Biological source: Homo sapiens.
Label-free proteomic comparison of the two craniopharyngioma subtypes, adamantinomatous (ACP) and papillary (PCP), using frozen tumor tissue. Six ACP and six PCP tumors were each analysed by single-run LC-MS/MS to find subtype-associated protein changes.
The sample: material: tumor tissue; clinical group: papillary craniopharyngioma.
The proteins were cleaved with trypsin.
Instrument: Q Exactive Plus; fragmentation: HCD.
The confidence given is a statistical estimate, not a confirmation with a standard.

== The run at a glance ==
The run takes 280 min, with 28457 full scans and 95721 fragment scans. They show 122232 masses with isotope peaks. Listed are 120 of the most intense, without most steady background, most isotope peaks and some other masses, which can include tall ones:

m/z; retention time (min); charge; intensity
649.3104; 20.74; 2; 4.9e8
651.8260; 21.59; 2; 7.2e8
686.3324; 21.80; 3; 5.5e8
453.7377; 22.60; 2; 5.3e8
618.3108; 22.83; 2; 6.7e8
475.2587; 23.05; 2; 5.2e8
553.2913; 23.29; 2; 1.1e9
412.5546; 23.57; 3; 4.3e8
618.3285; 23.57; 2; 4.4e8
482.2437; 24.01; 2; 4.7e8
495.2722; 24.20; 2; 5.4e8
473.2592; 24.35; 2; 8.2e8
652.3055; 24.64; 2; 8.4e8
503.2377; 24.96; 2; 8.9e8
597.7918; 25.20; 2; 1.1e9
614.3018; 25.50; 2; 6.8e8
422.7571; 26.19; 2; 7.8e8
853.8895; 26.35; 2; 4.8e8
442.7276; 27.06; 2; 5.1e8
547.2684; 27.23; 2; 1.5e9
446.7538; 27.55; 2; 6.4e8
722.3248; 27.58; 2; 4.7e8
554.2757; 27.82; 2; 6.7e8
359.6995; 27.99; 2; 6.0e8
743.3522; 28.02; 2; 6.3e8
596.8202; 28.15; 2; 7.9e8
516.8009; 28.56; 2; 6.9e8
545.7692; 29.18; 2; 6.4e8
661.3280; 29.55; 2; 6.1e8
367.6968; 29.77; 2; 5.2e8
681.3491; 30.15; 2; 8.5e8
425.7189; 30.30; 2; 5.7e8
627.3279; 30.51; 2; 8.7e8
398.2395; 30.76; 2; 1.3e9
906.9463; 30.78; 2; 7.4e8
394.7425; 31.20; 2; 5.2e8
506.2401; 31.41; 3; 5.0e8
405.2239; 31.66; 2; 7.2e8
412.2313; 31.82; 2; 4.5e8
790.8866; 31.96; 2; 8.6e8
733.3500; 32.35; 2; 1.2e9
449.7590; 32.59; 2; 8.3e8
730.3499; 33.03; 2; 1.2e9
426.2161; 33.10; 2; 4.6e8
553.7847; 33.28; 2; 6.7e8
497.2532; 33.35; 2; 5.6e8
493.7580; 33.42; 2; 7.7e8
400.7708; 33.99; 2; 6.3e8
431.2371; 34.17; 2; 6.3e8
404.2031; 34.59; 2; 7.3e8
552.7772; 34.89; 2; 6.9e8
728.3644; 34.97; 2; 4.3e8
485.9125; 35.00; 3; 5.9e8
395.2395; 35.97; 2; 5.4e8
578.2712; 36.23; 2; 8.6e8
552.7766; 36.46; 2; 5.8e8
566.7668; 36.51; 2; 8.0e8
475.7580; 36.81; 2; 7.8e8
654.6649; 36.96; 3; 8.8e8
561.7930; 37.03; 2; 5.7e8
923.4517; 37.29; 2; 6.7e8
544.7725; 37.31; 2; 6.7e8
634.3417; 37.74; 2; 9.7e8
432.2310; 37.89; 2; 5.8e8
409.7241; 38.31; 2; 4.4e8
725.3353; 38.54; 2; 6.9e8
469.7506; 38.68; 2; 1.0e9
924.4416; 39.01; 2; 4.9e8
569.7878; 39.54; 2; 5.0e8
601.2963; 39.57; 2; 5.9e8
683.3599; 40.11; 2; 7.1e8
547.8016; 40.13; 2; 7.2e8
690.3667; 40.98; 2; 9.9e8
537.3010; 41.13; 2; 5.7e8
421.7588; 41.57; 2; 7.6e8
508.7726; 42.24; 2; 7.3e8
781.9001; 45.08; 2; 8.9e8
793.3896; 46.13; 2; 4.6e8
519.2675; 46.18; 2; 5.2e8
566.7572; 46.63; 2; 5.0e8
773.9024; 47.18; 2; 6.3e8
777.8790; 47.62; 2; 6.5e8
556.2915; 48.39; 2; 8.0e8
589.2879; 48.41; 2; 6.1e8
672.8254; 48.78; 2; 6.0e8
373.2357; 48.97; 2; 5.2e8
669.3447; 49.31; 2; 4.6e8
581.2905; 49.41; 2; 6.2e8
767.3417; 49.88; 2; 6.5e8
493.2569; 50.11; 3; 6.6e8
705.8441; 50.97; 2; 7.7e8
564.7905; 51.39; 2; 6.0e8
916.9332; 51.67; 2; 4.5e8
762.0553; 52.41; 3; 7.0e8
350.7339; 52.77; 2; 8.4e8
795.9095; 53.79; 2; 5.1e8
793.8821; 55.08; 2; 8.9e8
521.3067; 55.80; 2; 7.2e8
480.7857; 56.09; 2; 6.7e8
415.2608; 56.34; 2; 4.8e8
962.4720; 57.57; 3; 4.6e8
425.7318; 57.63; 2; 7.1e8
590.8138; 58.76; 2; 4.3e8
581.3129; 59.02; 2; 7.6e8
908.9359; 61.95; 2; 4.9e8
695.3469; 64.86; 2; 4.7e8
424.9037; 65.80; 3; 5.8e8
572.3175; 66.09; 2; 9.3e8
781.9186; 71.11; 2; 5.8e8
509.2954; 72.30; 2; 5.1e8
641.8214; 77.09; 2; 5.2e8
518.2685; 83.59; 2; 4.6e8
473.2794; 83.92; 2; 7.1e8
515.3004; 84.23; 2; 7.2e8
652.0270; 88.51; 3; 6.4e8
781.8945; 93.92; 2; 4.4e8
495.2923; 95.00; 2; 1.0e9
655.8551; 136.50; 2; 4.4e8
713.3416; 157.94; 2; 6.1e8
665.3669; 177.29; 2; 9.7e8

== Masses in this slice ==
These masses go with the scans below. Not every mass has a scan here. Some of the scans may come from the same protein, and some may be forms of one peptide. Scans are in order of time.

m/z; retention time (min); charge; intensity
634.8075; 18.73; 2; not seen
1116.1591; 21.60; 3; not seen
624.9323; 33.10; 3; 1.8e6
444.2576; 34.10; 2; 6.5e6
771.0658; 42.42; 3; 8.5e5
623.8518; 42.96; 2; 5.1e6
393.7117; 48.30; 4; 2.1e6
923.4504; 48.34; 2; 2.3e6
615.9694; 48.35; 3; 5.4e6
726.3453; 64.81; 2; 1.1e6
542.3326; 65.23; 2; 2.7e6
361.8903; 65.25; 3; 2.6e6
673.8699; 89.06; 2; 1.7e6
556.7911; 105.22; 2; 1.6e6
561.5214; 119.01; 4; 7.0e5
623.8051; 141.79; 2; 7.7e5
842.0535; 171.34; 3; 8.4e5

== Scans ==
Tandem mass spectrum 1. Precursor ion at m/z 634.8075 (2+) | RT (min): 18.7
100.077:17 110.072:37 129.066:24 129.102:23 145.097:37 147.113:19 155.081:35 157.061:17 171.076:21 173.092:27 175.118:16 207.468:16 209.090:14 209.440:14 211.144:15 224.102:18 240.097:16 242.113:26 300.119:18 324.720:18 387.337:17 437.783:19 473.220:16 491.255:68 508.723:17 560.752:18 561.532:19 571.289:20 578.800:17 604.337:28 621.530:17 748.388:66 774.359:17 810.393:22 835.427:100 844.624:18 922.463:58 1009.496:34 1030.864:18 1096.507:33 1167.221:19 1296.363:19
Labelled peaks: 175.12 -> y1, 491.26 -> y5, 604.34 -> y6, 748.39 -> y8, 835.43 -> y9, 922.46 -> y10, 1009.50 -> y11, 1096.51 -> y12, 173.09 -> b2, 155.08 -> b2-18, 242.11 -> b3-18, 145.10 -> a2
Best hit: ATSSSSGSLSATGR
How sure: firm, 99%
Protein: Lamin-B2 (LMNB2, Q03252)

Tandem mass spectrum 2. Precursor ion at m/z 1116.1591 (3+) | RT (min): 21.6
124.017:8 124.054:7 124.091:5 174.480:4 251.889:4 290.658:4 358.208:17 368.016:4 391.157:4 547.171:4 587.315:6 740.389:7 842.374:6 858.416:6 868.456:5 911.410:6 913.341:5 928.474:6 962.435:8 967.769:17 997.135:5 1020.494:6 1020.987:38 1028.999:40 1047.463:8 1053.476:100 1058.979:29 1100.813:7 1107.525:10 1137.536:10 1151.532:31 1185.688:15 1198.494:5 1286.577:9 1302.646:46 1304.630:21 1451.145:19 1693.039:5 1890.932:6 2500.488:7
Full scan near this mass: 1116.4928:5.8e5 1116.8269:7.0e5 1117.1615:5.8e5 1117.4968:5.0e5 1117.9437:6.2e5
Labelled peaks: no ion series assigned
Best hit: none found

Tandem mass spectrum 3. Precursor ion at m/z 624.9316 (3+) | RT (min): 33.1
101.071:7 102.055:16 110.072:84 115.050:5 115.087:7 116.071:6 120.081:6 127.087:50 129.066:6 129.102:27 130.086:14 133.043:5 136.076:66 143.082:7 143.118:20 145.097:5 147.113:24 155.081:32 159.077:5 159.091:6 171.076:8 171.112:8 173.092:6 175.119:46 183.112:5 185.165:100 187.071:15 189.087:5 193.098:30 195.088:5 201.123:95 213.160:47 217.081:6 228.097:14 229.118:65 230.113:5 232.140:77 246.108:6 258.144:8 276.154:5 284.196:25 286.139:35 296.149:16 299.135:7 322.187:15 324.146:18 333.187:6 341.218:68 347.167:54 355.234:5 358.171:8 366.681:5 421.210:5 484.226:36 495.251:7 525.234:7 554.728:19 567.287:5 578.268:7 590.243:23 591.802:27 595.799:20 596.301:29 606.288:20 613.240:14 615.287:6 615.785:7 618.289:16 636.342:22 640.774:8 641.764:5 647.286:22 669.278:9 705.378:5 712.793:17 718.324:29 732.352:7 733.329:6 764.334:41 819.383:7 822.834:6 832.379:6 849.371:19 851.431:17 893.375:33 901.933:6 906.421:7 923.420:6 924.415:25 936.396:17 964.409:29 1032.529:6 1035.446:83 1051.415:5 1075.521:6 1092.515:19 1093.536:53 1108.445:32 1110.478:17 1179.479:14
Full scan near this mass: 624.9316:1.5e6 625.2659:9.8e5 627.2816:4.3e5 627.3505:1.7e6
Labelled peaks: 175.12 -> y1, 232.14 -> y2, 347.17 -> y3, 484.23 -> y4, 647.29 -> y5, 324.15 -> y5^2+, 718.32 -> y6, 849.37 -> y7, 936.40 -> y8, 1051.42 -> y9, 1108.45 -> y10, 554.73 -> y10^2+, 1179.48 -> y11, 590.24 -> y11^2+, 640.77 -> y12^2+, 669.28 -> y13^2+, 712.79 -> y14^2+, 822.83 -> y16^2+, 229.12 -> b2, 286.14 -> b3, 201.12 -> a2, 258.14 -> a3, 228.10 -> internal SGT-18, 230.11 -> internal GTA, 246.11 -> internal SGT, 102.06 -> immonium E, 110.07 -> immonium H, 136.08 -> immonium Y
Best hit: VEGYSGTAGDSMAYHN(deam)GR
How sure: firm, 99%
Protein: Tenascin (TNC, P24821)

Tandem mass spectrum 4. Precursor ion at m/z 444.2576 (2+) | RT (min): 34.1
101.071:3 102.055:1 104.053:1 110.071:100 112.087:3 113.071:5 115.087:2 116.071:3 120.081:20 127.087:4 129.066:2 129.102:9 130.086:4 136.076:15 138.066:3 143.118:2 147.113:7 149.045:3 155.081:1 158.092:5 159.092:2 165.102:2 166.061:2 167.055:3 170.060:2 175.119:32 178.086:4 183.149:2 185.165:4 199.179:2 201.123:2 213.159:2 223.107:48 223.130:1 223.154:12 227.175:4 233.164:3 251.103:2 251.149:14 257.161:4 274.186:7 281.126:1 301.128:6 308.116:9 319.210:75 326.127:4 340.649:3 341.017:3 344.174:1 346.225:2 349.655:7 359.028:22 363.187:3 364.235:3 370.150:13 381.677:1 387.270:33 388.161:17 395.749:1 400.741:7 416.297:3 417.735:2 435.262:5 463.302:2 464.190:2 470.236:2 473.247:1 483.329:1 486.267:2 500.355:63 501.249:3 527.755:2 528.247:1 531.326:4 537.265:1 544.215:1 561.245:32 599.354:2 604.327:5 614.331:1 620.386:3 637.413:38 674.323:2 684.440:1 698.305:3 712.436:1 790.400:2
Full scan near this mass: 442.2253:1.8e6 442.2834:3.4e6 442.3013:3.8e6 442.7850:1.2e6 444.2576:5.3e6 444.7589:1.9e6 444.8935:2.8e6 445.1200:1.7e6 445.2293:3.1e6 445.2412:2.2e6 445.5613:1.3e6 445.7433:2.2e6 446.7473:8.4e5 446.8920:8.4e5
Labelled peaks: 175.12 -> y1, 274.19 -> y2, 387.27 -> y3, 500.36 -> y4, 637.41 -> y5, 319.21 -> y5^2+, 400.74 -> y6^2+, 251.10 -> b2, 388.16 -> b3, 501.25 -> b4, 614.33 -> b5, 158.09 -> y1-17, 257.16 -> y2-17, 483.33 -> y4-17, 620.39 -> y5-17, 370.15 -> b3-18, 223.11 -> a2, 473.25 -> a4, 185.17 -> internal LV-28, 199.18 -> internal LL-28, 213.16 -> internal LV, 223.15 -> internal HL-28, 227.18 -> internal LL, 251.15 -> internal HL, 301.13 -> internal YH, 364.24 -> internal HLL, 463.30 -> internal HLLV, 110.07 -> immonium H, 112.09 -> immonium R-17, 136.08 -> immonium Y
Best hit: SYHLLVR
How sure: firm, 99%
Protein: Prostaglandin F2 receptor negative regulator (PTGFRN, Q9P2B2)

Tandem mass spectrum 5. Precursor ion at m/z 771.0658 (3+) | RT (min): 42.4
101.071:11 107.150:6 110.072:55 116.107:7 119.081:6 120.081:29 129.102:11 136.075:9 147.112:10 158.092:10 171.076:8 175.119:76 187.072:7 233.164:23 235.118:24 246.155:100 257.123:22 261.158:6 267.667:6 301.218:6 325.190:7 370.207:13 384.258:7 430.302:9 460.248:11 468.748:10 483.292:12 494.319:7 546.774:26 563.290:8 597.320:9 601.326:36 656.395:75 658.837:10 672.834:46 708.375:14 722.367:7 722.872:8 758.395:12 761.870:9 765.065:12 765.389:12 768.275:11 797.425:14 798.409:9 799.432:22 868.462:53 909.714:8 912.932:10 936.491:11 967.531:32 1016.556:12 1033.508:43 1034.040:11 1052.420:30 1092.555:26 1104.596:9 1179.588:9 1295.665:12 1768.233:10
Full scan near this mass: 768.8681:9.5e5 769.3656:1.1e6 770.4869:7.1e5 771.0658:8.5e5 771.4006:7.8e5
Labelled peaks: 175.12 -> y1, 246.16 -> y2, 460.25 -> y4, 597.32 -> y5, 797.43 -> y7, 868.46 -> y8, 967.53 -> y9, 1104.60 -> y10, 601.33 -> y11^2+, 799.43 -> b7, 936.49 -> b8, 468.75 -> b8^2+, 672.83 -> b12^2+, 722.37 -> b13^2+, 1033.51 -> b19^2+, 158.09 -> y1-17, 1092.56 -> b10-18, 546.77 -> b10-18^2+, 765.07 -> p-18^3+, 765.39 -> p-17^3+, 187.07 -> internal DA, 235.12 -> internal PH, 110.07 -> immonium H, 722.87 -> b13^2+ isotope
Best hit: LDRDSLVHSSPHVALSHVDAR
How sure: firm, 99%
Protein: Prostaglandin F2 receptor negative regulator (PTGFRN, Q9P2B2)

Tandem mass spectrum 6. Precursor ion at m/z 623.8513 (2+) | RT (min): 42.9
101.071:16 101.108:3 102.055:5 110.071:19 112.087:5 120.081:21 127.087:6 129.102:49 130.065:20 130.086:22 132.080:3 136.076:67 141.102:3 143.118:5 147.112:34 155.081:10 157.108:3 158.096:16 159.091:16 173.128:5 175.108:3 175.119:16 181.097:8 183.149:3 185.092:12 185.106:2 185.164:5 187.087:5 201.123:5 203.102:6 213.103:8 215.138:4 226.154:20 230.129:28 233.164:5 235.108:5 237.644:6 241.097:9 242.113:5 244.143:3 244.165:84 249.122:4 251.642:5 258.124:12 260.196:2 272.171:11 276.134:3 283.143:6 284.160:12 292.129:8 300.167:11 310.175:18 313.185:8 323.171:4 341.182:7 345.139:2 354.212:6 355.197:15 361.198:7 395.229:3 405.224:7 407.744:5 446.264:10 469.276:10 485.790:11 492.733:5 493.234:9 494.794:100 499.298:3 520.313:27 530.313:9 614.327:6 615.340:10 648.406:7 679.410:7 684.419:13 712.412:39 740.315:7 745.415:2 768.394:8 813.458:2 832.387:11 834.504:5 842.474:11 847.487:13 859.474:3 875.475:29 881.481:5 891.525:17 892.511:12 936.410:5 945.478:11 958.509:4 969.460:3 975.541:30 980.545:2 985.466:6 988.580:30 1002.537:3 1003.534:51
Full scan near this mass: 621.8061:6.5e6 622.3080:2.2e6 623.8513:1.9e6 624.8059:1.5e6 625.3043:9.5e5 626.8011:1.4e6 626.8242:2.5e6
Labelled peaks: 147.11 -> y1, 244.17 -> y2, 745.42 -> y6, 842.47 -> y7, 405.22 -> b3, 300.17 -> b5^2+, 712.41 -> b6, 875.48 -> b7, 1003.53 -> b8, 129.10 -> y1-18, 130.09 -> y1-17, 226.15 -> y2-18, 354.21 -> y3-18, 355.20 -> y3-17, 684.42 -> a6, 975.54 -> a8, 615.34 -> p-17^2+, 101.07 -> immonium Q, 101.11 -> immonium K, 112.09 -> immonium R-17, 120.08 -> immonium F, 136.08 -> immonium Y
Best hit: RFTPPIYQPK
How sure: firm, 99%
Protein: Large ribosomal subunit protein mL45 (MRPL45, Q9BRJ2)

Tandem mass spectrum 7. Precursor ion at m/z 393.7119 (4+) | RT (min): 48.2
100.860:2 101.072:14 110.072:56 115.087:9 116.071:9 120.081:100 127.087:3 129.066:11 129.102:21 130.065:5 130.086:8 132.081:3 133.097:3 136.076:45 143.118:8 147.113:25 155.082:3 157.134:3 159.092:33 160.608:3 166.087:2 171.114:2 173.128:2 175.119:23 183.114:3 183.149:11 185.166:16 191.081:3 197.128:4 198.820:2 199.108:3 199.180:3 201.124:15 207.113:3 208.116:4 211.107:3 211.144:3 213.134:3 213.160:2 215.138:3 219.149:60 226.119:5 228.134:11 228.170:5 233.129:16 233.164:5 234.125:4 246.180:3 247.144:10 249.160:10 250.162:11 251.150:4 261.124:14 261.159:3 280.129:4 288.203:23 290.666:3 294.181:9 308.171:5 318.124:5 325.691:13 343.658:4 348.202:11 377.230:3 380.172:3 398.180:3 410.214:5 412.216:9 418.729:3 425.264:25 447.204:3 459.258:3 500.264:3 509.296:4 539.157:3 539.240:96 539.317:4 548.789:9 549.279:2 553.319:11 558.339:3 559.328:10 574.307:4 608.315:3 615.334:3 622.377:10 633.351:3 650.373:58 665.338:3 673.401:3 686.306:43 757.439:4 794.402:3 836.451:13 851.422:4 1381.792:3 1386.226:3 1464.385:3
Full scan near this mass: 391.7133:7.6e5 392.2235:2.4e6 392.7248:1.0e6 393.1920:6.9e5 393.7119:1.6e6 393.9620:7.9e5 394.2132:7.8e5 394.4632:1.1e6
Labelled peaks: 175.12 -> y1, 288.20 -> y2, 425.26 -> y3, 213.13 -> y3^2+, 553.32 -> y4, 650.37 -> y5, 325.69 -> y5^2+, 836.45 -> y6, 418.73 -> y6^2+, 500.26 -> y7^2+, 548.79 -> y8^2+, 129.07 -> b2, 226.12 -> b3, 633.35 -> y5-17, 410.21 -> y6-17^2+, 101.07 -> a2, 348.20 -> internal PLH, 398.18 -> internal HPY, 447.20 -> internal PYW, 608.32 -> internal PLHPY, 794.40 -> internal PLHPYW, 110.07 -> immonium H, 136.08 -> immonium Y, 159.09 -> immonium W
Best hit: AGPLHPYWPQHLR
How sure: firm, 99%
Protein: 3-beta-hydroxysteroid-Delta(8),Delta(7)-isomerase (EBP, Q15125)

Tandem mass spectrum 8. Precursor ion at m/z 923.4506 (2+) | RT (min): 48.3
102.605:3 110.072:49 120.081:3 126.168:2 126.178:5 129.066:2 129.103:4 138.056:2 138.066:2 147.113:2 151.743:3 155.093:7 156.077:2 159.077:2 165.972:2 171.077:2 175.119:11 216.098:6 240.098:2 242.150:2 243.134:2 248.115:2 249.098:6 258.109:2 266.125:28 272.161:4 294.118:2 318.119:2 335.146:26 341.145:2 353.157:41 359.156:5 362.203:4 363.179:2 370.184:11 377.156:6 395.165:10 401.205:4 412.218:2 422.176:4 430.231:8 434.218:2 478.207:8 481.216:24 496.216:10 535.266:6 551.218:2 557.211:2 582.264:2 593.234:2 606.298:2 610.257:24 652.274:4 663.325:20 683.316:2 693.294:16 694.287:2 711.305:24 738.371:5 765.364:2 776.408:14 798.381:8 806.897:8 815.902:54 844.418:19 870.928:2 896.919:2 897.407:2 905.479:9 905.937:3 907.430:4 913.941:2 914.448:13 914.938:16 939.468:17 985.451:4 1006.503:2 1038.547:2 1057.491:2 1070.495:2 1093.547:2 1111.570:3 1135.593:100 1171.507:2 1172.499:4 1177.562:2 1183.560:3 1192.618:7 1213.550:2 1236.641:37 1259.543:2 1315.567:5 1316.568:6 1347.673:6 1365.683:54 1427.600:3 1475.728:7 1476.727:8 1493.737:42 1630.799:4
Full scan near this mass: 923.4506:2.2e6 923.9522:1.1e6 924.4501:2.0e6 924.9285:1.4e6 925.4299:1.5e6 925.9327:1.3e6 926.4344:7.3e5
Labelled peaks: 175.12 -> y1, 363.18 -> y3, 434.22 -> y4, 535.27 -> y5, 606.30 -> y6, 663.33 -> y7, 776.41 -> y8, 939.47 -> y9, 1038.55 -> y10, 1135.59 -> y11, 1236.64 -> y12, 1365.68 -> y13, 1493.74 -> y14, 1630.80 -> y15, 815.90 -> y15^2+, 216.10 -> b2, 353.16 -> b3, 481.22 -> b4, 610.26 -> b5, 711.31 -> b6, 907.43 -> b8, 1070.50 -> b9, 1347.67 -> y13-18, 1475.73 -> y14-18, 1476.73 -> y14-17, 738.37 -> y14-18^2+, 806.90 -> y15-18^2+, 870.93 -> y16-18^2+, 335.15 -> b3-18, 593.23 -> b5-17, 693.29 -> b6-18, 582.26 -> a5, 914.45 -> p-18^2+, 914.94 -> p-17^2+, 129.07 -> internal GA, 240.10 -> internal QE-18, 242.15 -> internal LGA, 258.11 -> internal QE, 266.13 -> internal QH, 341.15 -> internal QET-18, 359.16 -> internal QET, 377.16 -> internal HQE-18, 395.17 -> internal HQE, 496.22 -> internal HQET, 110.07 -> immonium H
Best hit: SQHQETPVYLGATAGMR
How sure: firm, 99%
Protein: Ectonucleoside triphosphate diphosphohydrolase 1 (ENTPD1, P49961)

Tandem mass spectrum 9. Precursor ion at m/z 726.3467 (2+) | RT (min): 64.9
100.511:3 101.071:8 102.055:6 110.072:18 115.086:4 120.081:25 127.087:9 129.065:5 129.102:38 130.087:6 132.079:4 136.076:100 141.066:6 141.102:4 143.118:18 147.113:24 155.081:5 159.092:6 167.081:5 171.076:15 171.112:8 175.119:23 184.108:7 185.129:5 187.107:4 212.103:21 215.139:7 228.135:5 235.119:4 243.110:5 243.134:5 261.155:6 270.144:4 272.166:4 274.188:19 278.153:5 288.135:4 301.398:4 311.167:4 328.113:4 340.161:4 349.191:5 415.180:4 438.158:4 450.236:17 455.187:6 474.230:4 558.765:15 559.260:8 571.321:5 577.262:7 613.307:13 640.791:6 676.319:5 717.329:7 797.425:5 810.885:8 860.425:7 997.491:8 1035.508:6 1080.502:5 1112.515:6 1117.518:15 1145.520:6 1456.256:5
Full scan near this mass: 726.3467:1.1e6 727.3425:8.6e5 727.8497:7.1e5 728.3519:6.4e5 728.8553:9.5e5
Labelled peaks: 147.11 -> y1, 278.15 -> y2, 349.19 -> y3, 450.24 -> y4, 613.31 -> y5, 797.43 -> y7, 997.49 -> y9, 1112.52 -> y10, 212.10 -> b2, 340.16 -> b3, 455.19 -> b4, 129.10 -> y1-18, 130.09 -> y1-17, 438.16 -> b4-17, 184.11 -> a2, 717.33 -> p-18^2+, 101.07 -> immonium Q, 102.06 -> immonium E, 136.08 -> immonium Y
Best hit: PNQDAEALYTAMK
How sure: firm, 99%
Protein: Annexin A6 (ANXA6, P08133)

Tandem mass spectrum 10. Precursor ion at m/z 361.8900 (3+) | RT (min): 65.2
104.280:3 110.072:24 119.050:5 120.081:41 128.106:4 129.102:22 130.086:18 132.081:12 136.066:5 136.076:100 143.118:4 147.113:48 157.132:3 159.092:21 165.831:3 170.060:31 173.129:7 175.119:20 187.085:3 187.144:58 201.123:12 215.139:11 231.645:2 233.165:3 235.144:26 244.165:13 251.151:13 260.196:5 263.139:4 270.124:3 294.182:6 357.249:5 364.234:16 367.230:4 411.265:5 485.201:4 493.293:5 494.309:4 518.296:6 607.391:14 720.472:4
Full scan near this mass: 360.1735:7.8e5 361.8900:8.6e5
Labelled peaks: 147.11 -> y1, 244.17 -> y2, 357.25 -> y3, 494.31 -> y4, 607.39 -> y5, 720.47 -> y6, 411.27 -> y7^2+, 263.14 -> b2, 129.10 -> y1-18, 130.09 -> y1-17, 235.14 -> a2, 173.13 -> internal VT-28, 187.14 -> internal TI-28, 201.12 -> internal VT, 215.14 -> internal TI, 251.15 -> internal LH, 364.23 -> internal ILH, 110.07 -> immonium H, 136.08 -> immonium Y
Best hit: YVTILHLPK
How sure: firm, 99%
Protein: Granzyme A (GZMA, P12544)

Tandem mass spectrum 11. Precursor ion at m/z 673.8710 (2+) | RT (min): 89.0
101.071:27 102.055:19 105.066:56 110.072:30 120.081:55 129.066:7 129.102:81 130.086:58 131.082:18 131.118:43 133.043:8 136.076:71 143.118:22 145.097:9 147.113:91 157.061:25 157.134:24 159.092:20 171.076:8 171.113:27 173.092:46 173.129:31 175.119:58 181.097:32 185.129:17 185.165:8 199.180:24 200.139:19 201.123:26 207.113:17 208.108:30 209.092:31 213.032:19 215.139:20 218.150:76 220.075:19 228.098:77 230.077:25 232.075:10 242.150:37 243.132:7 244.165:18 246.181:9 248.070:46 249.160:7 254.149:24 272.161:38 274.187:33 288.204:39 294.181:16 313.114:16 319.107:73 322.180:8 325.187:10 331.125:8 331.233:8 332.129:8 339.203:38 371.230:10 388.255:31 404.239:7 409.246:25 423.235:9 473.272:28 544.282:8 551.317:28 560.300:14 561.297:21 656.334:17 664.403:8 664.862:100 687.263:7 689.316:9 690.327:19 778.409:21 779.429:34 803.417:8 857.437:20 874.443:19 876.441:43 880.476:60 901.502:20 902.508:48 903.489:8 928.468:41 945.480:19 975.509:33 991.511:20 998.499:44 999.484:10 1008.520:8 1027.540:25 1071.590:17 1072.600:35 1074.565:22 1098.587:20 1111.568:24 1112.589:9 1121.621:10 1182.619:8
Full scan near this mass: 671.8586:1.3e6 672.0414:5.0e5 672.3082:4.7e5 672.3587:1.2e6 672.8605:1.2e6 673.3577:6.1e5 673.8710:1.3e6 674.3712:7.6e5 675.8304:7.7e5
Labelled peaks: 147.11 -> y1, 218.15 -> y2, 331.23 -> y3, 388.26 -> y4, 551.32 -> y5, 664.40 -> y6, 779.43 -> y7, 880.48 -> y8, 1121.62 -> y10, 339.20 -> b3, 129.10 -> y1-18, 130.09 -> y1-17, 200.14 -> y2-18, 201.12 -> y2-17, 371.23 -> y4-17, 991.51 -> y9-17, 208.11 -> b2-18, 209.09 -> b2-17, 778.41 -> b7-18, 998.50 -> b9-18, 999.48 -> b9-17, 1111.57 -> b10-18, 1182.62 -> b11-18, 101.07 -> a1, 664.86 -> p-18^2+, 242.15 -> internal GLA, 136.08 -> immonium Y
Best hit: QPLQTDIYGLAK
How sure: firm, 99%
Protein: Ceramide synthase 3 (CERS3, Q8IU89)

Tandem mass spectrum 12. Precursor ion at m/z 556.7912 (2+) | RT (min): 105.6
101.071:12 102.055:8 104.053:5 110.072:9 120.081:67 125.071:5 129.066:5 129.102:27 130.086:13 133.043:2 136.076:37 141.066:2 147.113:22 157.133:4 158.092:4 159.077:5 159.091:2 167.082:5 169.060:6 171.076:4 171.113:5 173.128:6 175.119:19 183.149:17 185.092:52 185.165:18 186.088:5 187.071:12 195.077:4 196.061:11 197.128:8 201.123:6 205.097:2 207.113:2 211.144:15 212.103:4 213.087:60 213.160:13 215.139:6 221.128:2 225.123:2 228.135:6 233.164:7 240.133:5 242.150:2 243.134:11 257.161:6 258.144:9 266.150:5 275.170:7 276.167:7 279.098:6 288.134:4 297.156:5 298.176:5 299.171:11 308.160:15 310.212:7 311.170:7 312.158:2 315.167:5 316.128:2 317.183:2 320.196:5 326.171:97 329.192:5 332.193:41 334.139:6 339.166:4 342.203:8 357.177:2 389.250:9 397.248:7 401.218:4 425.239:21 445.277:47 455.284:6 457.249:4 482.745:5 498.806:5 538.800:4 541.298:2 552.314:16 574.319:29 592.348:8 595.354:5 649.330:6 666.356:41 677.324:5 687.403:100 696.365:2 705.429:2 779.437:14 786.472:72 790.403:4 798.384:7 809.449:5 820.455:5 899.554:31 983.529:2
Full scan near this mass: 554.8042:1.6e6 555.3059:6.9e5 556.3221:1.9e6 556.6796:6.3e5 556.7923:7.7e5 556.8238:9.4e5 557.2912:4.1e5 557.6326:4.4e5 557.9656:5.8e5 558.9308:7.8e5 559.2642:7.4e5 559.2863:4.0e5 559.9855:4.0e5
Labelled peaks: 175.12 -> y1, 276.17 -> y2, 389.25 -> y3, 552.31 -> y4, 666.36 -> y5, 779.44 -> y6, 983.53 -> y8, 187.07 -> b2, 334.14 -> b3, 158.09 -> y1-17, 649.33 -> y5-17, 169.06 -> b2-18, 316.13 -> b3-18, 102.06 -> a1, 159.08 -> a2, 120.08 -> immonium F, 136.08 -> immonium Y
Best hit: EGFINYLTR
How sure: firm, 99%
Protein: Kunitz-type protease inhibitor 1 (SPINT1, O43278)
Looks chimeric with: DPLVIELGQK (2+), giving 147.11 -> y1, 213.09 -> b2, 275.17 -> y2, 326.17 -> b3, 332.19 -> y3, 425.24 -> b4, 445.28 -> y4, 574.32 -> y5, 687.40 -> y6, 786.47 -> y7, 899.55 -> y8

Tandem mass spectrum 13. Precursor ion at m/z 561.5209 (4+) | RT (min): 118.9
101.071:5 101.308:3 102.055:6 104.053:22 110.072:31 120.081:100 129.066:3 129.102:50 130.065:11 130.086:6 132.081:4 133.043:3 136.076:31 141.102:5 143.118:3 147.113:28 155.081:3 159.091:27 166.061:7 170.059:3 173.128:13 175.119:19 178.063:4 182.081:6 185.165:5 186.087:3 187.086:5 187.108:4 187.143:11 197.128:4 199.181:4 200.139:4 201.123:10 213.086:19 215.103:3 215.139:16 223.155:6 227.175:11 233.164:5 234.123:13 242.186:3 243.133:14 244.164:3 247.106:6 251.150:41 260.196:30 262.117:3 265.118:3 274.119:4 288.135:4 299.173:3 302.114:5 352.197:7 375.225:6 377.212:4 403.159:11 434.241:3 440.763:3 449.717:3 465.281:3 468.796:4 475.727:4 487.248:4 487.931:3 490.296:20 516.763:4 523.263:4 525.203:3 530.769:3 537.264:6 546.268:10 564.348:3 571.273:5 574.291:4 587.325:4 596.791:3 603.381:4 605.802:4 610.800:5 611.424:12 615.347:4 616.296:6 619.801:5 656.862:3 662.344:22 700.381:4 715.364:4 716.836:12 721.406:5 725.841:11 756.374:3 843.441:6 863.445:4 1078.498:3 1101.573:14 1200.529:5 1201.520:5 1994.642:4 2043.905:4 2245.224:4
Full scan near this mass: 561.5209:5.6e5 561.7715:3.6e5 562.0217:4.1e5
Labelled peaks: 147.11 -> y1, 260.20 -> y2, 375.23 -> y3, 662.34 -> y5, 251.15 -> b2, 352.20 -> b3, 465.28 -> b4, 564.35 -> b5, 546.27 -> b9^2+, 619.80 -> b10^2+, 725.84 -> b12^2+, 129.10 -> y1-18, 130.09 -> y1-17, 242.19 -> y2-18, 537.26 -> b9-18^2+, 610.80 -> b10-18^2+, 716.84 -> b12-18^2+, 223.16 -> a2, 173.13 -> internal VT-28, 187.14 -> internal TL-28, 197.13 -> internal TL-18, 201.12 -> internal VT, 213.09 -> internal PD, 215.14 -> internal TL, 274.12 -> internal WD-28, 288.14 -> internal TW, 302.11 -> internal WD, 403.16 -> internal TWD, 102.06 -> immonium E, 104.05 -> immonium M, 110.07 -> immonium H, 120.08 -> immonium F, 133.04 -> immonium C(cam), 159.09 -> immonium W
Best hit: LHTLVTEHC(cam)FPDMTWDIK
How sure: firm, 99%
Protein: Large ribosomal subunit protein mL45 (MRPL45, Q9BRJ2)

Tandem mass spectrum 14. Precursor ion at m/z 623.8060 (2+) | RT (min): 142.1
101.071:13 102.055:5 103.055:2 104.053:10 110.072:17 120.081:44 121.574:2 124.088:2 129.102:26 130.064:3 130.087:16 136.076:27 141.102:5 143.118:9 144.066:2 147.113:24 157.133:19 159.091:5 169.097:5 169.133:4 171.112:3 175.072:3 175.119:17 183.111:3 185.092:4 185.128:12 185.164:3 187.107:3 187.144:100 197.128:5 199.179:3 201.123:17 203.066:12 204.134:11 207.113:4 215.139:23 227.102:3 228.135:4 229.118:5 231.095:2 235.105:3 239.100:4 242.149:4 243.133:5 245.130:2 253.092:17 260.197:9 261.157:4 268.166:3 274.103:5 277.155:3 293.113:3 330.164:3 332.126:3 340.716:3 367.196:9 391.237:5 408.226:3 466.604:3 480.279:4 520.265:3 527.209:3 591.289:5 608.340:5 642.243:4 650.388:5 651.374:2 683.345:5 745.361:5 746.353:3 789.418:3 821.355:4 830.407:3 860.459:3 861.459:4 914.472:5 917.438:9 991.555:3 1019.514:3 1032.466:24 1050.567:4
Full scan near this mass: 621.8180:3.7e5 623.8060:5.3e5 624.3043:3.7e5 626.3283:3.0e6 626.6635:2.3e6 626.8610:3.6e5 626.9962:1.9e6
Labelled peaks: 147.11 -> y1, 260.20 -> y2, 391.24 -> y3, 683.35 -> y5, 830.41 -> y6, 917.44 -> y7, 1032.47 -> y8, 215.14 -> b2, 330.16 -> b3, 129.10 -> y1-18, 130.09 -> y1-17, 197.13 -> b2-18, 187.14 -> a2, 175.07 -> internal DS-28, 201.12 -> internal LD-28, 203.07 -> internal DS, 229.12 -> internal LD, 245.13 -> internal ML, 293.11 -> internal YE, 527.21 -> internal SFYE, 102.06 -> immonium E, 104.05 -> immonium M, 120.08 -> immonium F, 136.08 -> immonium Y
Best hit: TLDSFYEMLK
How sure: firm, 99%
Protein: Inositol 1,4,5-trisphosphate receptor-interacting protein (ITPRIP, Q8IWB1)

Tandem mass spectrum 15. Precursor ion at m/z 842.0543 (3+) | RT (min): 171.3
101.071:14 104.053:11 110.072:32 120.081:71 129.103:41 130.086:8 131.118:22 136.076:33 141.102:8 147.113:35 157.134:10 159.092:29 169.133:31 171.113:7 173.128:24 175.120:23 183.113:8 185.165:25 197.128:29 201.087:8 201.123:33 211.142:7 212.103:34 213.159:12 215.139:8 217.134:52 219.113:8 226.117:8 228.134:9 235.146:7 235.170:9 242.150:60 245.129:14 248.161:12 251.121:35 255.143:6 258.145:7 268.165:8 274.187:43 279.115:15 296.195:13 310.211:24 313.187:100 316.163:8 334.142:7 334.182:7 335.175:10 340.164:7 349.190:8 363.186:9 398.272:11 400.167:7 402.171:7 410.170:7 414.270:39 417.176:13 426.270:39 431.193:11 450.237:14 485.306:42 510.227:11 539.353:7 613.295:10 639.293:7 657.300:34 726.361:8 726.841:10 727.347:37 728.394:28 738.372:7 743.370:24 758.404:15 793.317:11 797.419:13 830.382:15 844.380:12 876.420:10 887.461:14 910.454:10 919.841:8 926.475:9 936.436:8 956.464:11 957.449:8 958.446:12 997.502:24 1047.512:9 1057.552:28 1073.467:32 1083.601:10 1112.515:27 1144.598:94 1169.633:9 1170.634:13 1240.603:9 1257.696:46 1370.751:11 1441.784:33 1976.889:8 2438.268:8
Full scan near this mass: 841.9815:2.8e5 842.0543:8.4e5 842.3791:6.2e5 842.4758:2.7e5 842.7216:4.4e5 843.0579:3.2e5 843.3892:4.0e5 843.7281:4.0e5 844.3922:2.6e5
Against scan 9, the neutral mass is about 1072.46 Da heavier. Recurring here: that scan's y1, y3, y4, y5, y7, y9 and y10.
Labelled peaks: 147.11 -> y1, 349.19 -> y3, 450.24 -> y4, 613.30 -> y5, 797.42 -> y7, 926.48 -> y8, 997.50 -> y9, 1112.52 -> y10, 1240.60 -> y11, 258.15 -> b3, 510.23 -> b5, 657.30 -> b6, 958.45 -> b9, 1073.47 -> b10, 129.10 -> y1-18, 130.09 -> y1-17, 639.29 -> b6-18, 340.16 -> internal PNQ, 417.18 -> internal DFPG, 101.07 -> immonium Q, 104.05 -> immonium M, 110.07 -> immonium H, 120.08 -> immonium F, 136.08 -> immonium Y
Best hit: GSIHDFPGFDPNQDAEALYTAMK
How sure: firm, 99%
Protein: Annexin A6 (ANXA6, P08133)

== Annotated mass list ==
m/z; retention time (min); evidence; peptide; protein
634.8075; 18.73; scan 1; ATSSSSGSLSATGR; LMNB2
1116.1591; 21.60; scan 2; unknown; -
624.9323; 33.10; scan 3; VEGYSGTAGDSMAYHN(deam)GR; TNC
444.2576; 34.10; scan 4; SYHLLVR; PTGFRN
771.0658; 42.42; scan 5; LDRDSLVHSSPHVALSHVDAR; PTGFRN
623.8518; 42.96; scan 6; RFTPPIYQPK; MRPL45
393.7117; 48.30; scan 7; AGPLHPYWPQHLR; EBP
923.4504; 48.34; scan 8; SQHQETPVYLGATAGMR; ENTPD1
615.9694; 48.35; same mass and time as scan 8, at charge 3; SQHQETPVYLGATAGMR; ENTPD1
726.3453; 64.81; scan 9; PNQDAEALYTAMK; ANXA6
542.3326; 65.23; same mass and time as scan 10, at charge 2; YVTILHLPK; GZMA
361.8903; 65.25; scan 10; YVTILHLPK; GZMA
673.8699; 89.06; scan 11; QPLQTDIYGLAK; CERS3
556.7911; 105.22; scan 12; EGFINYLTR; SPINT1
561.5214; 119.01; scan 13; LHTLVTEHC(cam)FPDMTWDIK; MRPL45
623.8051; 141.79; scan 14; TLDSFYEMLK; ITPRIP
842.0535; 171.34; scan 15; GSIHDFPGFDPNQDAEALYTAMK; ANXA6

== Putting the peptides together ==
- Scans 4 and 5: 2 peptides of Prostaglandin F2 receptor negative regulator (PTGFRN, Q9P2B2). These scans cover residues 334-361 of its 879 residues.
- Scans 6 and 13: 2 peptides of Large ribosomal subunit protein mL45 (MRPL45, Q9BRJ2). These scans cover residues 40-49 and 160-177 of its 306 residues.
- Scans 9 and 15: 2 peptides of Annexin A6 (ANXA6, P08133). These scans cover residues 12-34 of its 673 residues.